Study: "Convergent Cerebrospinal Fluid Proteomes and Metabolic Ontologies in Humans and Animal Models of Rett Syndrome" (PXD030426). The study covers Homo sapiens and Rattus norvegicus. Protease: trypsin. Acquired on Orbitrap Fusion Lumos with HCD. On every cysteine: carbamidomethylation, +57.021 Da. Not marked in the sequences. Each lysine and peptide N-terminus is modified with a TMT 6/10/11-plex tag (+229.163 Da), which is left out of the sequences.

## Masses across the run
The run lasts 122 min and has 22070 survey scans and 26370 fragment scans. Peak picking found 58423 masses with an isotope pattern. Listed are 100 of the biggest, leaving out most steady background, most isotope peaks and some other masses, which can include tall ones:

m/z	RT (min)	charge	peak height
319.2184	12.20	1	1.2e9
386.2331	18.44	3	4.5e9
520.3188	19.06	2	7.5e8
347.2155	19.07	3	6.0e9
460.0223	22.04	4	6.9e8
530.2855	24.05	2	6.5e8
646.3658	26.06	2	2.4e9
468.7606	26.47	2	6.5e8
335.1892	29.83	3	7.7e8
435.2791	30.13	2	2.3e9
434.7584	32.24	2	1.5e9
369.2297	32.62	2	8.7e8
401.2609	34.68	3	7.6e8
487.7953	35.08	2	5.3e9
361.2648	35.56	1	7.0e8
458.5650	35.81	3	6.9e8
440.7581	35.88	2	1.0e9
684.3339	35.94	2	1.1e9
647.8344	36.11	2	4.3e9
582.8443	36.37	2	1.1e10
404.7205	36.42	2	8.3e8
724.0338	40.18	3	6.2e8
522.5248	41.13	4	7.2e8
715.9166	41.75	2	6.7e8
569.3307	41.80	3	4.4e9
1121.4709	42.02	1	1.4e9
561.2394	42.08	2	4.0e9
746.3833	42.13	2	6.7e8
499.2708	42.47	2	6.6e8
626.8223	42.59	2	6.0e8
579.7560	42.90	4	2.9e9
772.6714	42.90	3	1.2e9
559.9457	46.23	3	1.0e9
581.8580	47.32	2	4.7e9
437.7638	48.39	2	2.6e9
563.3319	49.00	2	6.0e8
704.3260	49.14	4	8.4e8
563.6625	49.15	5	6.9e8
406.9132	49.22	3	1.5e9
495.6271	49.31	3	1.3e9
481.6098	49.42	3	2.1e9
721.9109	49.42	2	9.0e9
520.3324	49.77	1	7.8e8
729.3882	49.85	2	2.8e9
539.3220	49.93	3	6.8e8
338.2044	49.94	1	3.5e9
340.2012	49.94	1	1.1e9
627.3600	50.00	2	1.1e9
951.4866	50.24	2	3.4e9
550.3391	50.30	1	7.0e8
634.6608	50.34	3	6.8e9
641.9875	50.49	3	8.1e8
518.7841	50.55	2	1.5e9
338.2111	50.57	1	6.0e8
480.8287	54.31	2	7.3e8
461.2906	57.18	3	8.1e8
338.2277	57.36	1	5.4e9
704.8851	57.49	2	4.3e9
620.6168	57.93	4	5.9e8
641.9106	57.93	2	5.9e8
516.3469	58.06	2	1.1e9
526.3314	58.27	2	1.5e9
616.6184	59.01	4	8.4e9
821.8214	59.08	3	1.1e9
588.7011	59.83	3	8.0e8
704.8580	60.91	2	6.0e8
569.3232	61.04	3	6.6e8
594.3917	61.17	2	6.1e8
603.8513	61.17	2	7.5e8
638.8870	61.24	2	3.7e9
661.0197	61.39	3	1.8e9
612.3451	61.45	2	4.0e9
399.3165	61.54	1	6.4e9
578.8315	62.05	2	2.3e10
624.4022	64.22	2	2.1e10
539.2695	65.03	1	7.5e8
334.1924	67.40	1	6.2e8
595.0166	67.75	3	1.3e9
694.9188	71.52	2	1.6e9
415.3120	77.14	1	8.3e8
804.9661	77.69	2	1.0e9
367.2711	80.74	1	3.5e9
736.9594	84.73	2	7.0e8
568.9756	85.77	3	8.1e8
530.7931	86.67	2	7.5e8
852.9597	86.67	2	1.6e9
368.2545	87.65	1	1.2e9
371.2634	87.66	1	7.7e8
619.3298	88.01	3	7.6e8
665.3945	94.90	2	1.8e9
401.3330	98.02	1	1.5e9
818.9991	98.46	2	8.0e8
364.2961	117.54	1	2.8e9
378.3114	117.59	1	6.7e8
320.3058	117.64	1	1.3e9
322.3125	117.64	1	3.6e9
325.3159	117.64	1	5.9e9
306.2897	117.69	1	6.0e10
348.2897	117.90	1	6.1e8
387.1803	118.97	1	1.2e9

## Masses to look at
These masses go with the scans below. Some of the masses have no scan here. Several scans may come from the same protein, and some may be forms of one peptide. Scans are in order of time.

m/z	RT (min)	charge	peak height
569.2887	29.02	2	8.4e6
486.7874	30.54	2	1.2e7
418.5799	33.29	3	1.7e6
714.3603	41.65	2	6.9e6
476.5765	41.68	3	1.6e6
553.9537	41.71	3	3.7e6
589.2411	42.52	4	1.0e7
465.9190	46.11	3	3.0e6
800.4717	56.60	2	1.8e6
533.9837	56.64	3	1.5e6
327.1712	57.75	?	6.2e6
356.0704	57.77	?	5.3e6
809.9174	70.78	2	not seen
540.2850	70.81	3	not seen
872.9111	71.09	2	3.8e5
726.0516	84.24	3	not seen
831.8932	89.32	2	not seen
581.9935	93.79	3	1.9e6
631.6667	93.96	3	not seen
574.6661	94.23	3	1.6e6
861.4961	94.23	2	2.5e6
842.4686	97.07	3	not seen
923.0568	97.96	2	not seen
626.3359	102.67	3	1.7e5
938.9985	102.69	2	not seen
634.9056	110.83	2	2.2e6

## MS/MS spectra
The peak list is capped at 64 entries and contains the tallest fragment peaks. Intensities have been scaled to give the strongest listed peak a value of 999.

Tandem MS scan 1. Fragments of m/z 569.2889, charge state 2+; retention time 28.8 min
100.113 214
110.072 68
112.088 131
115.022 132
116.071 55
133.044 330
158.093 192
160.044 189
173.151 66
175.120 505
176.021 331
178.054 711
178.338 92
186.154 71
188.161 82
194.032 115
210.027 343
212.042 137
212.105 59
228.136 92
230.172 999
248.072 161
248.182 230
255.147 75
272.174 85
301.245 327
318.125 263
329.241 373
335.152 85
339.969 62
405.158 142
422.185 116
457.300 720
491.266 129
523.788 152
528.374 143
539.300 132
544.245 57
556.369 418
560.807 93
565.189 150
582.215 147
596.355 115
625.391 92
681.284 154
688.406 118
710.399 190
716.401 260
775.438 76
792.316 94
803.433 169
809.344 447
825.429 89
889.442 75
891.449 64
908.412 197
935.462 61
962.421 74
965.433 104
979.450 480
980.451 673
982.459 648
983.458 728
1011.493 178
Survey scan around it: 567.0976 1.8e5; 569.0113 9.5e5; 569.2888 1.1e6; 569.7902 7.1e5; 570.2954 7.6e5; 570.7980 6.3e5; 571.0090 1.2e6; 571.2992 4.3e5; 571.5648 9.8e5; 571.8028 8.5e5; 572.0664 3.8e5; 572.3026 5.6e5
Call: VQVCSCR
Certainty: 99%
Peak identities: {"112.088": "immonium R-NH3", "133.044": "immonium C(cam)", "158.093": "y1-NH3", "175.120": "y1", "230.172": "whole tag", "301.245": "a1", "318.125": "y2-NH3", "329.241": "b1", "335.152": "y2", "405.158": "y3-NH3", "422.185": "y3", "457.300": "b2", "528.374": "a3", "556.369": "b3", "565.189": "y4-NH3", "582.215": "y4", "681.284": "y5", "688.406": "a4", "716.401": "b4", "775.438": "a5", "792.316": "y6-NH3", "803.433": "b5", "809.344": "y6"}

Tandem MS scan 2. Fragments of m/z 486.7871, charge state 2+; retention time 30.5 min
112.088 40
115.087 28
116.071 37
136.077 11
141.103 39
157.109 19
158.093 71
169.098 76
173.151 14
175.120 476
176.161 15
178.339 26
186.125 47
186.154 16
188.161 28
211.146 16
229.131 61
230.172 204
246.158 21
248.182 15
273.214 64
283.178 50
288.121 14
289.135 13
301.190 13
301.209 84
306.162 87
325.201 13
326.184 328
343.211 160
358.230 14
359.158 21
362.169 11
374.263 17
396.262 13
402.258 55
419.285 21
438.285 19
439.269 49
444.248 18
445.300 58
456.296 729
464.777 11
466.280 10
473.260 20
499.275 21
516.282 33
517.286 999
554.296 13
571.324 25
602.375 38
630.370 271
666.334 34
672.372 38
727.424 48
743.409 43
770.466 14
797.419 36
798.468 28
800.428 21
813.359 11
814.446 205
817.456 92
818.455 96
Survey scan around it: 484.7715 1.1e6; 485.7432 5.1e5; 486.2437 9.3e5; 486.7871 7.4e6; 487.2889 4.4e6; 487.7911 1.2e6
Call: AESIPAR
Certainty: 95%
Peak identities: {"112.088": "immonium R-NH3", "141.103": "internal-PA-CO", "157.109": "y1-H2O", "158.093": "y1-NH3", "169.098": "internal-PA", "175.120": "y1", "211.146": "internal-IP", "229.131": "y2-NH3", "230.172": "whole tag", "246.158": "y2", "273.214": "a1", "301.209": "b1", "325.201": "y3-H2O", "326.184": "y3-NH3", "343.211": "y3", "402.258": "a2", "438.285": "y4-H2O", "439.269": "y4-NH3", "456.296": "y4", "499.275": "b3-H2O", "517.286": "b3", "602.375": "a4", "630.370": "b4", "672.372": "y6", "727.424": "b5", "770.466": "a6", "798.468": "b6"}

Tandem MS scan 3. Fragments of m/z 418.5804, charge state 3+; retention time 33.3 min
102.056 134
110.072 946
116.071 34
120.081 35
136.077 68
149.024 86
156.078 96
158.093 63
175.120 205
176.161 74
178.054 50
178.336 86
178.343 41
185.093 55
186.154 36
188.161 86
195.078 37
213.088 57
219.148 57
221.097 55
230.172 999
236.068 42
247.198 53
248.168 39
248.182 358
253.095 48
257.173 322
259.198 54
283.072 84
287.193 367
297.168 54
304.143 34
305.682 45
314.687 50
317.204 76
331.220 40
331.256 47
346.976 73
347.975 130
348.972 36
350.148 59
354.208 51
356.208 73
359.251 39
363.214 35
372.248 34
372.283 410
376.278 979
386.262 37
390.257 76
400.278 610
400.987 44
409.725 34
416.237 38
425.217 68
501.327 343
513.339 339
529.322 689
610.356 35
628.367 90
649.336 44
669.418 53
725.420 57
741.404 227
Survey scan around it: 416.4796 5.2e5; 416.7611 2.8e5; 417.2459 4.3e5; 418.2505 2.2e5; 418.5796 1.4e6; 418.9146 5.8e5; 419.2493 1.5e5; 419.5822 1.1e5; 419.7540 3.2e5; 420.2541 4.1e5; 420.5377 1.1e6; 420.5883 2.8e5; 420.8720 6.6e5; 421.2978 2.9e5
Call: GLEPDHK
Certainty: 99%
Peak identities: {"102.056": "immonium E", "110.072": "immonium H", "185.093": "internal-PD-CO", "213.088": "internal-PD", "230.172": "whole tag", "253.095": "internal-DH", "257.173": "y2^2", "259.198": "a1", "287.193": "b1", "305.682": "y3-H2O^2", "314.687": "y3^2", "350.148": "internal-PDH", "354.208": "y4-H2O^2", "359.251": "y1-NH3", "363.214": "y4^2", "372.283": "a2", "376.278": "y1", "400.278": "b2", "501.327": "a3", "513.339": "y2", "529.322": "b3", "610.356": "y3-H2O", "628.367": "y3", "725.420": "y4", "741.404": "b5"}

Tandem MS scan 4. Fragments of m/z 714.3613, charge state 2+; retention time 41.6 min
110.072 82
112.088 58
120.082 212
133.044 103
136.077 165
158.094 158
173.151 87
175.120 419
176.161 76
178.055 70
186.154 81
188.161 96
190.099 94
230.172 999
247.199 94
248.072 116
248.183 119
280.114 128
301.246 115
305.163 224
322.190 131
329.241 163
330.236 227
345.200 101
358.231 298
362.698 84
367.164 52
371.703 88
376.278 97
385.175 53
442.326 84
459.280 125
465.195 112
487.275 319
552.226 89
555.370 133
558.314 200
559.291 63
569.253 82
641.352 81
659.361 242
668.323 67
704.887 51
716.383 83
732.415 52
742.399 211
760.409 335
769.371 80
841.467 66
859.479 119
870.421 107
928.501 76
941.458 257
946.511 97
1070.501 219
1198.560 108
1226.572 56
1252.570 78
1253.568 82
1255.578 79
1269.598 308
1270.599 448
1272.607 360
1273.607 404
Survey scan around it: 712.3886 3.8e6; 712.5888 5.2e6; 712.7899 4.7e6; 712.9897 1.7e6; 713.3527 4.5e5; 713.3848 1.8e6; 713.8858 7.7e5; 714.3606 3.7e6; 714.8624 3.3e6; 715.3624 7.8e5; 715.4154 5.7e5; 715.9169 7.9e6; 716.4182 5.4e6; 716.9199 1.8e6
Call: QEATTVSCFR
Certainty: 99%
Peak identities: {"112.088": "immonium R-NH3", "120.082": "immonium F", "133.044": "immonium C(cam)", "158.094": "y1-NH3", "175.120": "y1", "230.172": "whole tag", "248.072": "internal-SC", "305.163": "y2-NH3", "322.190": "y2", "330.236": "a1", "358.231": "b1", "459.280": "a2", "465.195": "y3-NH3", "487.275": "b2", "552.226": "y4-NH3", "558.314": "b3", "569.253": "y4", "641.352": "b4-H2O", "659.361": "b4", "668.323": "y5", "732.415": "a5", "742.399": "b5-H2O", "760.409": "b5", "769.371": "y6", "841.467": "b6-H2O", "859.479": "b6", "870.421": "y7", "928.501": "b7-H2O", "941.458": "y8", "946.511": "b7", "1070.501": "y9"}

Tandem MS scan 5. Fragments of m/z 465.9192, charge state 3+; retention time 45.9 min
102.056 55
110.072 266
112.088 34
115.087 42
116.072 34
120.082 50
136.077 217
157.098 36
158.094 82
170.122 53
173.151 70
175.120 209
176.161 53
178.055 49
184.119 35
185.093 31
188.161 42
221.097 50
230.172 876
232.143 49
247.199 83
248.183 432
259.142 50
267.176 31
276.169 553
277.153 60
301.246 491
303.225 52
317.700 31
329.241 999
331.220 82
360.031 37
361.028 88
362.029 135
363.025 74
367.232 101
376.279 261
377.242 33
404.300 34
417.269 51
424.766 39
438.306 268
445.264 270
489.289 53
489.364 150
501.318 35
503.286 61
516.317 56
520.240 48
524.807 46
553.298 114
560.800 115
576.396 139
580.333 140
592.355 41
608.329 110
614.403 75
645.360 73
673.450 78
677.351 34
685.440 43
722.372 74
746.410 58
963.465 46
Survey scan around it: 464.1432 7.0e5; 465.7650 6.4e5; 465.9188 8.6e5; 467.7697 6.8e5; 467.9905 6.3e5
Call: FRETLEDTR
Certainty: 99%
Peak identities: {"102.056": "immonium E", "112.088": "immonium R-NH3", "120.082": "immonium F", "158.094": "y1-NH3", "175.120": "y1", "230.172": "whole tag", "259.142": "y2-NH3", "267.176": "b2^2", "276.169": "y2", "377.242": "b1", "503.286": "b6^2", "516.317": "b2-NH3", "520.240": "y4", "560.800": "b7^2", "645.360": "b3-NH3", "746.410": "b4-NH3"}

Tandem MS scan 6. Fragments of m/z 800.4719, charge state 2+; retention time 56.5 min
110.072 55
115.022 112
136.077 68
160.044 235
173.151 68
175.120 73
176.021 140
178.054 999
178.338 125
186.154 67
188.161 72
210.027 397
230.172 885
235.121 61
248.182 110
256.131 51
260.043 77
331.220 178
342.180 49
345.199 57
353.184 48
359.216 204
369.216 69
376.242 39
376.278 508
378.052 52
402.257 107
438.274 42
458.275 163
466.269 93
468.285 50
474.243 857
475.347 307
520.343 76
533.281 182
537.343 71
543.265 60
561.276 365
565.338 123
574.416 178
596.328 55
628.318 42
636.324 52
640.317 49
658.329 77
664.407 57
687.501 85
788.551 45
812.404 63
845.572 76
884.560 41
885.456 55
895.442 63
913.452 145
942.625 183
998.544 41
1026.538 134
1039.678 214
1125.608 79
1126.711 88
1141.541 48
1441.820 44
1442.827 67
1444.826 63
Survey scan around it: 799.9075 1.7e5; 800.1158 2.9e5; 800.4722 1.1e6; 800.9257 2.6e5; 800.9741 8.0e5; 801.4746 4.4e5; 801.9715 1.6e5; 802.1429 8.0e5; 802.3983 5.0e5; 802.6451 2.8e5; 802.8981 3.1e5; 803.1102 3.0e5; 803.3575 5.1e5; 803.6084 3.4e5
Call: EDSPPGTLVVK
Certainty: 99%
Peak identities: {"230.172": "whole tag", "256.131": "internal-PGT", "331.220": "a1", "353.184": "internal-PPGT", "359.216": "b1", "369.216": "internal-PGTL", "376.278": "y1", "466.269": "internal-PPGTL", "468.285": "internal-PGTLV", "474.243": "b2", "475.347": "y2", "520.343": "y8^2", "533.281": "a3", "543.265": "b3-H2O", "561.276": "b3", "565.338": "internal-PPGTLV", "574.416": "y3", "640.317": "b4-H2O", "658.329": "b4", "687.501": "y4", "788.551": "y5", "812.404": "b6", "845.572": "y6", "885.456": "a7", "895.442": "b7-H2O", "913.452": "b7", "942.625": "y7", "998.544": "a8", "1026.538": "b8", "1039.678": "y8", "1125.608": "b9", "1126.711": "y9"}

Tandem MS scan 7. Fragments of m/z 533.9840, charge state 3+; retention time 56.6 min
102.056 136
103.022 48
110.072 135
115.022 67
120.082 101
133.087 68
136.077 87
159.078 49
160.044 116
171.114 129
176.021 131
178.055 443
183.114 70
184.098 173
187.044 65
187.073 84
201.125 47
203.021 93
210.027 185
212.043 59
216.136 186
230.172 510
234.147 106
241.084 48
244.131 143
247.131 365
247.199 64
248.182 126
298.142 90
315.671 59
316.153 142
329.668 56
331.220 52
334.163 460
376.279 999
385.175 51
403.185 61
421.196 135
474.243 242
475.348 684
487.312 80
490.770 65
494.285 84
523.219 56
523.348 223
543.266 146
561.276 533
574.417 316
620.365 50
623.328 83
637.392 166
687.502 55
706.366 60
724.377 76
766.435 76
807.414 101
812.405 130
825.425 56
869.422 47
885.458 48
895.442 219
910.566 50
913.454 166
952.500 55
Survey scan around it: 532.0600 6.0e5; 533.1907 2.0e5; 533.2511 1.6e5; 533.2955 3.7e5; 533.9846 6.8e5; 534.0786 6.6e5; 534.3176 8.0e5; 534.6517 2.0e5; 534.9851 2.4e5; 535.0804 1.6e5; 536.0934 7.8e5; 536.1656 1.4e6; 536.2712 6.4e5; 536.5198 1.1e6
The same neutral mass as scan 6, at another charge and at about the same time. Recurring here: scan 6's b2, b3, b6, b7, y1, y2, y3 and y4.
Call: EDSPPGTLVVK
Certainty: 99%
Peak identities: {"102.056": "immonium E", "230.172": "whole tag", "331.220": "a1", "376.279": "y1", "474.243": "b2", "475.348": "y2", "543.266": "b3-H2O", "561.276": "b3", "574.417": "y3", "687.502": "y4", "812.405": "b6", "885.458": "a7", "895.442": "b7-H2O", "913.454": "b7"}

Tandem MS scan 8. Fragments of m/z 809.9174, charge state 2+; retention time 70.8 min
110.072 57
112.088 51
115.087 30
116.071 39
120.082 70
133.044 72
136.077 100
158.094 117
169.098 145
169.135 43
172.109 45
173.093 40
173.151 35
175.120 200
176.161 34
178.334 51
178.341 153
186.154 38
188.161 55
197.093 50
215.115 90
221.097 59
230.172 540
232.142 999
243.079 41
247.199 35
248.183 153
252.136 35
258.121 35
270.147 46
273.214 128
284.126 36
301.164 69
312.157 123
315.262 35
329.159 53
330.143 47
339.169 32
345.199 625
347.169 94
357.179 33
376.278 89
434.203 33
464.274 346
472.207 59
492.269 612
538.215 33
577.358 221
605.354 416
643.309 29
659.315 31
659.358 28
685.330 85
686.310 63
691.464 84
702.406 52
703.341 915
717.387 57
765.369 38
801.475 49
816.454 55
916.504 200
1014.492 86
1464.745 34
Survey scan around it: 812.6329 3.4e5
Call: DFLPVDPATSN[Deamidated]GR
Certainty: 99%
Peak identities: {"112.088": "immonium R-NH3", "120.082": "immonium F", "158.094": "y1-NH3", "169.098": "internal-PA", "173.093": "internal-AT", "175.120": "y1", "215.115": "y2-NH3", "230.172": "whole tag", "232.142": "y2", "252.136": "internal-PAT-H2O", "270.147": "internal-PAT", "284.126": "internal-DPA", "312.157": "internal-PVD", "329.159": "y3-H2O", "330.143": "y3-NH3", "345.199": "b1", "347.169": "y3", "357.179": "internal-PATS", "434.203": "y4", "464.274": "a2", "472.207": "internal-PATSN[Deamidated]", "492.269": "b2", "577.358": "a3", "605.354": "b3", "685.330": "y7-H2O", "686.310": "y7-NH3", "702.406": "b4", "703.341": "y7", "801.475": "b5", "916.504": "b6", "1014.492": "y10"}

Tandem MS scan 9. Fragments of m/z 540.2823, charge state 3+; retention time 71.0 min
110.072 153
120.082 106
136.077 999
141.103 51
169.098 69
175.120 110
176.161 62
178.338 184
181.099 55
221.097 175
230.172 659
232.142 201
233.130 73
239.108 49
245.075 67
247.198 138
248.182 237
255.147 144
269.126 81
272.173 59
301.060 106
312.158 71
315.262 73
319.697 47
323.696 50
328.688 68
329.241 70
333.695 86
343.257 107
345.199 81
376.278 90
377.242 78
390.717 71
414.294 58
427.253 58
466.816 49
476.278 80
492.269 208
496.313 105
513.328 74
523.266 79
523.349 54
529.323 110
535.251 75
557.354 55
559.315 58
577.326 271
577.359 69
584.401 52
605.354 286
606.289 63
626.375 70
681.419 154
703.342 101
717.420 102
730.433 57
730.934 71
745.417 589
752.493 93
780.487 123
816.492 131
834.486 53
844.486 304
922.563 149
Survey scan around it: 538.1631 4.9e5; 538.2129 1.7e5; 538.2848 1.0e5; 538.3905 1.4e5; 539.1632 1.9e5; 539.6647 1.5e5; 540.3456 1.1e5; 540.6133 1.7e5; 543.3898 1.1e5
Same neutral mass as scan 8, in a different charge state and at about the same time. Shared peaks include scan 8's b1, b2, b3, y1, y2 and y7.
Call: DFLPVDPATSN[Deamidated]GR
Certainty: 95%
Peak identities: {"120.082": "immonium F", "175.120": "y1", "230.172": "whole tag", "232.142": "y2", "345.199": "b1", "492.269": "b2", "535.251": "y5", "577.359": "a3", "605.354": "b3", "606.289": "y6", "703.342": "y7"}

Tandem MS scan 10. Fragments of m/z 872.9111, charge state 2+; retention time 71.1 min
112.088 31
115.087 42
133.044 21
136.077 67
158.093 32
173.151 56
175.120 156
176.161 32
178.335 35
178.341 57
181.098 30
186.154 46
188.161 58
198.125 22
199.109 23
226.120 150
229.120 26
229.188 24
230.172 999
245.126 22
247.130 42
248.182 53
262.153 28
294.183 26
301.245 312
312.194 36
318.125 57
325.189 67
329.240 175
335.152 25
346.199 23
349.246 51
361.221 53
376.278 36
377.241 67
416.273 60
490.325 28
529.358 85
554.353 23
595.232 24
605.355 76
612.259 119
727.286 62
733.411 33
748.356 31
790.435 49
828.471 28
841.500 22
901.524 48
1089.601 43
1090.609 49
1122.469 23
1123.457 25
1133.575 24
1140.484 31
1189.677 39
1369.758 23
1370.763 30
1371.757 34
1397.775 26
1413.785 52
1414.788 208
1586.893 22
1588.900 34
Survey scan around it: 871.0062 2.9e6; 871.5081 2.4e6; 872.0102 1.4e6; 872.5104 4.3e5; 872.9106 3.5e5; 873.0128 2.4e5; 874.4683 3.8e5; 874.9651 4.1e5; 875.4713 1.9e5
Call: FLDQGLDDNYCR
Certainty: 99%
Peak identities: {"112.088": "immonium R-NH3", "133.044": "immonium C(cam)", "136.077": "immonium Y", "158.093": "y1-NH3", "175.120": "y1", "230.172": "whole tag", "318.125": "y2-NH3", "335.152": "y2", "349.246": "a1", "377.241": "b1", "490.325": "b2", "595.232": "y4-NH3", "605.355": "b3", "612.259": "y4", "727.286": "y5", "733.411": "b4", "790.435": "b5", "1122.469": "y9-H2O", "1123.457": "y9-NH3", "1133.575": "b8", "1140.484": "y9"}

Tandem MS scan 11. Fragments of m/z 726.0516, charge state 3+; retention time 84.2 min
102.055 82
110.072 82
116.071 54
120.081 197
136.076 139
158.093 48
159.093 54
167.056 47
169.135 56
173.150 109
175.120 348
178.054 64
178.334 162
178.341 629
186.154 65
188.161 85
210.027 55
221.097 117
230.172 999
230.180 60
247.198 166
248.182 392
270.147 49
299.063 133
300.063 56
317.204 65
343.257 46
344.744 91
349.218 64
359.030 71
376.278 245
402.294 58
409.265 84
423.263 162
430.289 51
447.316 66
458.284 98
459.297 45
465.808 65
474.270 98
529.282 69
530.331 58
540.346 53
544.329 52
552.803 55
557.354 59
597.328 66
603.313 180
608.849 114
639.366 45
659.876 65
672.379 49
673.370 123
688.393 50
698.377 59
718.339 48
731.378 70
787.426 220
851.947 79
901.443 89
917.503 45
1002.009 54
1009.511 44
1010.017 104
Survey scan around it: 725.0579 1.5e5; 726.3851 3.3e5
Call: KEELEEELDEAVER
Certainty: 99%
Peak identities: {"102.055": "immonium E", "158.093": "y1-NH3", "175.120": "y1", "230.172": "whole tag", "423.263": "b3^2", "474.270": "y4", "544.329": "b5^2", "603.313": "y5", "608.849": "b6^2", "673.370": "b7^2", "718.339": "y6", "787.426": "b9^2", "851.947": "b10^2"}

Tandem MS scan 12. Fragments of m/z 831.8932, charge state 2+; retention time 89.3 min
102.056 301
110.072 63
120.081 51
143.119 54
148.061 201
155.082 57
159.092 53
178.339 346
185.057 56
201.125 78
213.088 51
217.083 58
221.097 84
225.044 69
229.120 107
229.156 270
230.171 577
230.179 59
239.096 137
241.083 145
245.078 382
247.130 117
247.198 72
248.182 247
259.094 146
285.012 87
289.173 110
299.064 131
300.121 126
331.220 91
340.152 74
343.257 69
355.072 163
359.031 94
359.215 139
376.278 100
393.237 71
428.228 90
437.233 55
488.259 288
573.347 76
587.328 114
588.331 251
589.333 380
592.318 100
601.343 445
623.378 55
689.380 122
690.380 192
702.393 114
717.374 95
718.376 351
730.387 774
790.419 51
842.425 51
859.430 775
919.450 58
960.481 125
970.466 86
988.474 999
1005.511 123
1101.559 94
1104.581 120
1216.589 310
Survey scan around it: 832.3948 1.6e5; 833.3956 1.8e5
Call: EELEEELDEAVE
Certainty: 99%
Peak identities: {"102.056": "immonium E", "148.061": "y1", "229.120": "y2-H2O", "230.171": "whole tag", "247.130": "y2", "331.220": "a1", "359.215": "b1", "488.259": "b2", "573.347": "a3", "601.343": "b3", "702.393": "a4", "730.387": "b4", "859.430": "b5", "960.481": "a6", "970.466": "b6-H2O", "988.474": "b6", "1101.559": "b7", "1216.589": "b8"}

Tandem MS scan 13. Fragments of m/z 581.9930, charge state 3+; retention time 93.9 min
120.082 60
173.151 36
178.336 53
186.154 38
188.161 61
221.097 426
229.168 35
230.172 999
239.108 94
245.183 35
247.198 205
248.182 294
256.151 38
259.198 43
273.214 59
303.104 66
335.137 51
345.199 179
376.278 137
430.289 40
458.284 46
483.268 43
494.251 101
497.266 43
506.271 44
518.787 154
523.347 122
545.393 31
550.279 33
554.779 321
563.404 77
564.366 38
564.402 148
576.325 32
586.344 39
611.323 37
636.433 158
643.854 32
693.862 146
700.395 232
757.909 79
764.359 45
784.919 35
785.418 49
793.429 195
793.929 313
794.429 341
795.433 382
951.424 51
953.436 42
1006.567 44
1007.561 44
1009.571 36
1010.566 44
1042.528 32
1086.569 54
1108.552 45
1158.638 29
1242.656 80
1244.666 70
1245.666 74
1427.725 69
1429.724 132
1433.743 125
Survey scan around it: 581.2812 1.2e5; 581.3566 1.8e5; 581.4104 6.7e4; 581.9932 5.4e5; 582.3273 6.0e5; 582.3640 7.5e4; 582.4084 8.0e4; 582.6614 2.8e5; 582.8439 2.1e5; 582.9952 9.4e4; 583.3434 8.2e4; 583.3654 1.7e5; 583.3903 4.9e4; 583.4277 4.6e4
Call: DIQGSLQDIFK and a sodium ion in place of a proton (+21.982 Da), position not fixed by the fragments
Certainty: 90%
Peak identities: {"120.082": "immonium F", "230.172": "whole tag", "345.199": "b1", "376.278": "y1", "430.289": "a2", "458.284": "b2", "523.347": "y2", "576.325": "precursor-NH3^3", "586.344": "b3", "636.433": "y3", "643.854": "y9^2", "700.395": "y10^2", "1108.552": "b8", "1158.638": "y8"}

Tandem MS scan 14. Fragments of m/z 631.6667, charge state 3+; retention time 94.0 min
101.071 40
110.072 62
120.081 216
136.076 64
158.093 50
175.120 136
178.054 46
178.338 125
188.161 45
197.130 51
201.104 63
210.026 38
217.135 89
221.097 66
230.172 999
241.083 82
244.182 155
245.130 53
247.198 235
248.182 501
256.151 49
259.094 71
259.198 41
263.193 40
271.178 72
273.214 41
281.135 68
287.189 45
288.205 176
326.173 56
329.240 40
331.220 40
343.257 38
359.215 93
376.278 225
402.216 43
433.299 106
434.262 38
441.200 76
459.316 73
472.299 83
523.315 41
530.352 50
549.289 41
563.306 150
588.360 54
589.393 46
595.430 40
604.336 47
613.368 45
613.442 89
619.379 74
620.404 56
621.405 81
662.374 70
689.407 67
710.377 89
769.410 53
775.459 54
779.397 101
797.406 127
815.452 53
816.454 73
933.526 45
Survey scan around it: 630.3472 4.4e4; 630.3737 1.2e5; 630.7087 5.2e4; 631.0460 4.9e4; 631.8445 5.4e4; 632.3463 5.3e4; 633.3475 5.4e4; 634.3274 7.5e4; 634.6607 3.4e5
Call: GFEFSVPFTEM[Oxidation]K
Certainty: 99%
Peak identities: {"120.081": "immonium F", "230.172": "whole tag", "259.198": "a1", "287.189": "b1", "376.278": "y1", "434.262": "b2", "459.316": "y2-CH4SO", "523.315": "y2", "563.306": "b3", "588.360": "y3-CH4SO", "689.407": "y4-CH4SO", "710.377": "b4", "769.410": "a5", "779.397": "b5-H2O", "797.406": "b5", "933.526": "y6-CH4SO"}

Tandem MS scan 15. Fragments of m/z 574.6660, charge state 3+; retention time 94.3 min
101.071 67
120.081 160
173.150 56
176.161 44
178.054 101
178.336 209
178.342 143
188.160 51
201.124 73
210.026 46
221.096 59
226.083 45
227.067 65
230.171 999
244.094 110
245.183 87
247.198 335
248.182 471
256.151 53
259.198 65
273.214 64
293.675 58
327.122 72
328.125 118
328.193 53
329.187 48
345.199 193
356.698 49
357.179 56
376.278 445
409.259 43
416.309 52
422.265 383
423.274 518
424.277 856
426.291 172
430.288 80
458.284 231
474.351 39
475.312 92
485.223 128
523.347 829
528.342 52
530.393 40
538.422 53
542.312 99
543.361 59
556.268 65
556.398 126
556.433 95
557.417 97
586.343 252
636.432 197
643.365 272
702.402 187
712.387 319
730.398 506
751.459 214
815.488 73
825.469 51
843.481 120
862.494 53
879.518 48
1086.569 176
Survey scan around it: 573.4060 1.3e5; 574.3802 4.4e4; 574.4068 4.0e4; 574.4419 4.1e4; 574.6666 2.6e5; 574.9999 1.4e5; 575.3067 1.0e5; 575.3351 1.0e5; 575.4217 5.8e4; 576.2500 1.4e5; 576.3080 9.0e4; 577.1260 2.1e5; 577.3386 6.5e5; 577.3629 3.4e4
Compared with scan 13, this peptide measures about 21.98 Da lighter. The peaks in common include scan 13's b1, b2, b3, y1, y2 and y3. Shifted by that mass: that scan's b8 to 1086.569.
Call: DIQGSLQDIFK
Certainty: 99%
Peak identities: {"101.071": "immonium Q", "120.081": "immonium F", "230.171": "whole tag", "345.199": "b1", "357.179": "internal-LQD", "376.278": "y1", "430.288": "a2", "458.284": "b2", "523.347": "y2", "586.343": "b3", "636.432": "y3", "643.365": "b4", "702.402": "a5", "712.387": "b5-H2O", "730.398": "b5", "751.459": "y4", "815.488": "a6", "825.469": "b6-H2O", "843.481": "b6", "862.494": "y5-NH3", "879.518": "y5", "1086.569": "b8"}

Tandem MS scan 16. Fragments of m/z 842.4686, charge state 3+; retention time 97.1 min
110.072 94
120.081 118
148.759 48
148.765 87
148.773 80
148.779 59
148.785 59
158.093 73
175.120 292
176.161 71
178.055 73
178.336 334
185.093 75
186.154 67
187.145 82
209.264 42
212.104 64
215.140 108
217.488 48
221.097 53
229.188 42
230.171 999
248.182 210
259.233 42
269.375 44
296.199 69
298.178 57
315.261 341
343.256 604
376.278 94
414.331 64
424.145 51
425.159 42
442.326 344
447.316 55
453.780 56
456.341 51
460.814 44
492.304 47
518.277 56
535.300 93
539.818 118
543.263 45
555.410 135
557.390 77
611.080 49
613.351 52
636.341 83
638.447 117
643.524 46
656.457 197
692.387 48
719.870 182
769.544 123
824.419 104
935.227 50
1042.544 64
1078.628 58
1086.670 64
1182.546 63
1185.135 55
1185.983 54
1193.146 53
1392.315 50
Call: LVLTLTTDACEGKENFVR at M+1
Certainty: 99%
Peak identities: {"120.081": "immonium F", "158.093": "y1-NH3", "175.120": "y1", "187.145": "internal-LT-CO", "215.140": "internal-LT", "230.171": "whole tag", "315.261": "a1", "343.256": "b1", "414.331": "a2", "442.326": "b2", "518.277": "y4-NH3", "535.300": "y4", "539.818": "y7^2", "555.410": "b3", "638.447": "b4-H2O", "656.457": "b4", "719.870": "y10^2", "769.544": "b5", "1078.628": "y7", "1086.670": "b8"}

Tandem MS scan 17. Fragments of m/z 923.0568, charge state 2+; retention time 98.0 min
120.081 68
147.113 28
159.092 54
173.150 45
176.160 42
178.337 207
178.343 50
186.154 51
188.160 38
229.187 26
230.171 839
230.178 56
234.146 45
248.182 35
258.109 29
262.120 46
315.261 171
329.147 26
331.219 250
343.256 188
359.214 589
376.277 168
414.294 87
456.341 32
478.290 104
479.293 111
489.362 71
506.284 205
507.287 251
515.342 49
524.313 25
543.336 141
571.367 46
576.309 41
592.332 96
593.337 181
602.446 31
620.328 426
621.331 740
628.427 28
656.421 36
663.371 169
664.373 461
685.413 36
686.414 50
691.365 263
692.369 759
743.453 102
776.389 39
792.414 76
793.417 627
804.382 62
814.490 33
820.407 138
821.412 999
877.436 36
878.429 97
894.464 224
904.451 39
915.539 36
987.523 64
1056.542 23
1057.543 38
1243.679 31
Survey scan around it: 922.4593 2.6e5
Call: IAELSATAQEIIK
Certainty: 90%
Peak identities: {"230.171": "whole tag", "315.261": "a1", "343.256": "b1", "376.277": "y1", "414.294": "b2", "489.362": "y2", "515.342": "a3", "543.336": "b3", "602.446": "y3", "628.427": "a4", "656.421": "b4", "743.453": "b5", "814.490": "b6", "915.539": "b7", "1243.679": "b10"}

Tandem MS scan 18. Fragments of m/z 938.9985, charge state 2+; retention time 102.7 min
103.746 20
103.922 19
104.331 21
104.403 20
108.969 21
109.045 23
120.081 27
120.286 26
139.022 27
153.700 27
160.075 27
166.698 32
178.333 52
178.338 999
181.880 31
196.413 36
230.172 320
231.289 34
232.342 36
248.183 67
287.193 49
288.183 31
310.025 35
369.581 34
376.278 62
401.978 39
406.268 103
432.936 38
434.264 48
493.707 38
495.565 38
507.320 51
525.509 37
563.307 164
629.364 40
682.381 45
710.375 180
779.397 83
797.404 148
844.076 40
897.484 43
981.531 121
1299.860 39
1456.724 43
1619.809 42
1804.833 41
Relative to scan 14, the neutral mass is about 16.00 Da lighter. Shared peaks include scan 14's b1, b2, b3, b4, b5 and y1. Moved by the same mass: that scan's y2 to 507.320.
Call: GFEFSVPFTEMK
Certainty: 99%
Peak identities: {"120.081": "immonium F", "230.172": "whole tag", "287.193": "b1", "376.278": "y1", "406.268": "a2", "434.264": "b2", "507.320": "y2", "563.307": "b3", "682.381": "a4", "710.375": "b4", "779.397": "b5-H2O", "797.404": "b5", "981.531": "y6"}

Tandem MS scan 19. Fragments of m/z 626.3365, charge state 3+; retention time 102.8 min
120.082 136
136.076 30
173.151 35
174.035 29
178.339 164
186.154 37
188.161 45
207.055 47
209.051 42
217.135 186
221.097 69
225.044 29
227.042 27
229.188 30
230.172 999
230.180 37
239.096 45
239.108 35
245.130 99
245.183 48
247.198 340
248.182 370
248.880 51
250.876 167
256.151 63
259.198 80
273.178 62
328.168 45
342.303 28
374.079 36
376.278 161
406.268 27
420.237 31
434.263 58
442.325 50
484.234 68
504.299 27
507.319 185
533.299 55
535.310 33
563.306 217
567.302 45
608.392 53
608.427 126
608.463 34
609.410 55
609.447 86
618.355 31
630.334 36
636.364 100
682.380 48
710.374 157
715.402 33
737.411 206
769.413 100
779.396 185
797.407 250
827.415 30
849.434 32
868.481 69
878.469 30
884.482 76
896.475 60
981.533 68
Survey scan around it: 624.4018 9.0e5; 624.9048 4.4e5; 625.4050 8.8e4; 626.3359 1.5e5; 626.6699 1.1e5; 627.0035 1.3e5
Same neutral mass as scan 18, in a different charge state and at about the same time. Shared peaks include that scan's b2, b3, b4, b5, y1, y2 and y6.
Call: GFEFSVPFTEMK
Certainty: 99%
Peak identities: {"120.082": "immonium F", "230.172": "whole tag", "259.198": "a1", "376.278": "y1", "406.268": "a2", "434.263": "b2", "507.319": "y2", "535.310": "a3", "563.306": "b3", "618.355": "y3-H2O", "636.364": "y3", "682.380": "a4", "710.374": "b4", "737.411": "y4", "769.413": "a5", "779.396": "b5-H2O", "797.407": "b5", "868.481": "a6", "878.469": "b6-H2O", "884.482": "y5", "896.475": "b6", "981.533": "y6"}

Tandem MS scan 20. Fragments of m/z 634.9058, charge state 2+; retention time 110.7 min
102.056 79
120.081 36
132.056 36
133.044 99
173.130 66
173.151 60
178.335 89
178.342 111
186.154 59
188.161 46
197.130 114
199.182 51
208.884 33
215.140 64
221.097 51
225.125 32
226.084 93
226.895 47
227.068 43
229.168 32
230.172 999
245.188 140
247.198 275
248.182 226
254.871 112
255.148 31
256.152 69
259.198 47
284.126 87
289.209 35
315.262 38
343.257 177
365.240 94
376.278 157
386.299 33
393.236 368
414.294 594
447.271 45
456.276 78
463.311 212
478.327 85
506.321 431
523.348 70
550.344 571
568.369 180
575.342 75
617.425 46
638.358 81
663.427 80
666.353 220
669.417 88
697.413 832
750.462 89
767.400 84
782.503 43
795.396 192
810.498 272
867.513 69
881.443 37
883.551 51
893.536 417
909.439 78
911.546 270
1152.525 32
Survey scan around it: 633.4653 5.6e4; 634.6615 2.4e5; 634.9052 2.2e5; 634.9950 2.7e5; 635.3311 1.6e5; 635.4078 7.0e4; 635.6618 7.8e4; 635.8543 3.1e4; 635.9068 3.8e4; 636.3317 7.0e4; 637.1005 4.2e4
Call: LAPGELTIIL
Certainty: 99%
Peak identities: {"102.056": "immonium E", "230.172": "whole tag", "245.188": "y2", "284.126": "internal-PGE", "315.262": "a1", "343.257": "b1", "386.299": "a2", "414.294": "b2", "568.369": "b4", "669.417": "a5", "697.413": "b5", "782.503": "a6", "810.498": "b6", "883.551": "a7", "893.536": "b7-H2O", "911.546": "b7"}
Likely co-fragmented peptide: YICENQDSISSK, charge 3, m/z 634.66; its peaks: y1 376.278, y2 463.311, b2 506.321, y3 550.344, y4 663.427, b3 666.353, y5 750.462, b4 795.396, b5 909.439, b7 1152.525

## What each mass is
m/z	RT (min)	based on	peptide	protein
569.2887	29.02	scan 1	VQVCSCR	CDH13
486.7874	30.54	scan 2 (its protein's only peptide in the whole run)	AESIPAR	Adam2 (rests on one peptide)
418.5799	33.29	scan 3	GLEPDHK	TNXB
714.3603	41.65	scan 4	QEATTVSCFR	MST1
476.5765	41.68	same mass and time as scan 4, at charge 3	QEATTVSCFR	MST1
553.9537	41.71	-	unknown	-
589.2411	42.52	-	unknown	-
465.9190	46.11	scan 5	FRETLEDTR	APOB
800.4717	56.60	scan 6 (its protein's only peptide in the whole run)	EDSPPGTLVVK	PCDHAC2 (rests on one peptide)
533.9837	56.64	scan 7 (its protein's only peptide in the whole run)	EDSPPGTLVVK	PCDHAC2 (rests on one peptide)
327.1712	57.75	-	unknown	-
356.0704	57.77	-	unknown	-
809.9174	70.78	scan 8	DFLPVDPATSN[Deamidated]GR	PTPRF
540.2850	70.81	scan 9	DFLPVDPATSN[Deamidated]GR	PTPRF
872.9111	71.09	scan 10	FLDQGLDDNYCR	MST1 (or a close relative)
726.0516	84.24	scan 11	KEELEEELDEAVER	PCSK2
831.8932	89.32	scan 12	EELEEELDEAVE	PCSK2
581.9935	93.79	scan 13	DIQGSLQDIFK, carrying a sodium ion in place of a proton (+21.982 Da) at an undetermined site	CDH13
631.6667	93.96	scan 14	GFEFSVPFTEM[Oxidation]K	TNXB
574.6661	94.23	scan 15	DIQGSLQDIFK	CDH13
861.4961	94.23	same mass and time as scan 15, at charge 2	DIQGSLQDIFK	CDH13
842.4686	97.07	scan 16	LVLTLTTDACEGKENFVR at M+1	PCSK2
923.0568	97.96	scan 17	IAELSATAQEIIK	APOB
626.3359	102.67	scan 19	GFEFSVPFTEMK	TNXB
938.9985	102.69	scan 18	GFEFSVPFTEMK	TNXB
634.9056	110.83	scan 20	LAPGELTIIL	APOB

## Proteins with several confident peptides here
- Scans 1, 13 and 15: 2 peptides of Cadherin-13 (CDH13, P55290, Homo sapiens). These scans cover residues 116-126 and 677-683 of its 713 residues.
- Scans 3, 14, 18 and 19: 2 peptides of Tenascin-X (TNXB, P22105, Homo sapiens). These scans cover residues 2044-2050 and 4220-4231 of its 4244 residues.
- Scans 4 and 10: 2 peptides of Hepatocyte growth factor-like protein (MST1, P26927, Homo sapiens). These scans cover residues 230-241 and 276-285 of its 711 residues. 1 of the peptides could also come from a close relative.
- Scans 5, 17 and 20: 3 peptides of Apolipoprotein B-100 (APOB, P04114, Homo sapiens). These scans cover residues 2512-2520, 4466-4478 and 4554-4563 of its 4563 residues.
- Scans 11, 12 and 16: 3 peptides of Neuroendocrine convertase 2 (PCSK2, P16519, Homo sapiens). These scans cover residues 485-502 and 616-629 of its 638 residues.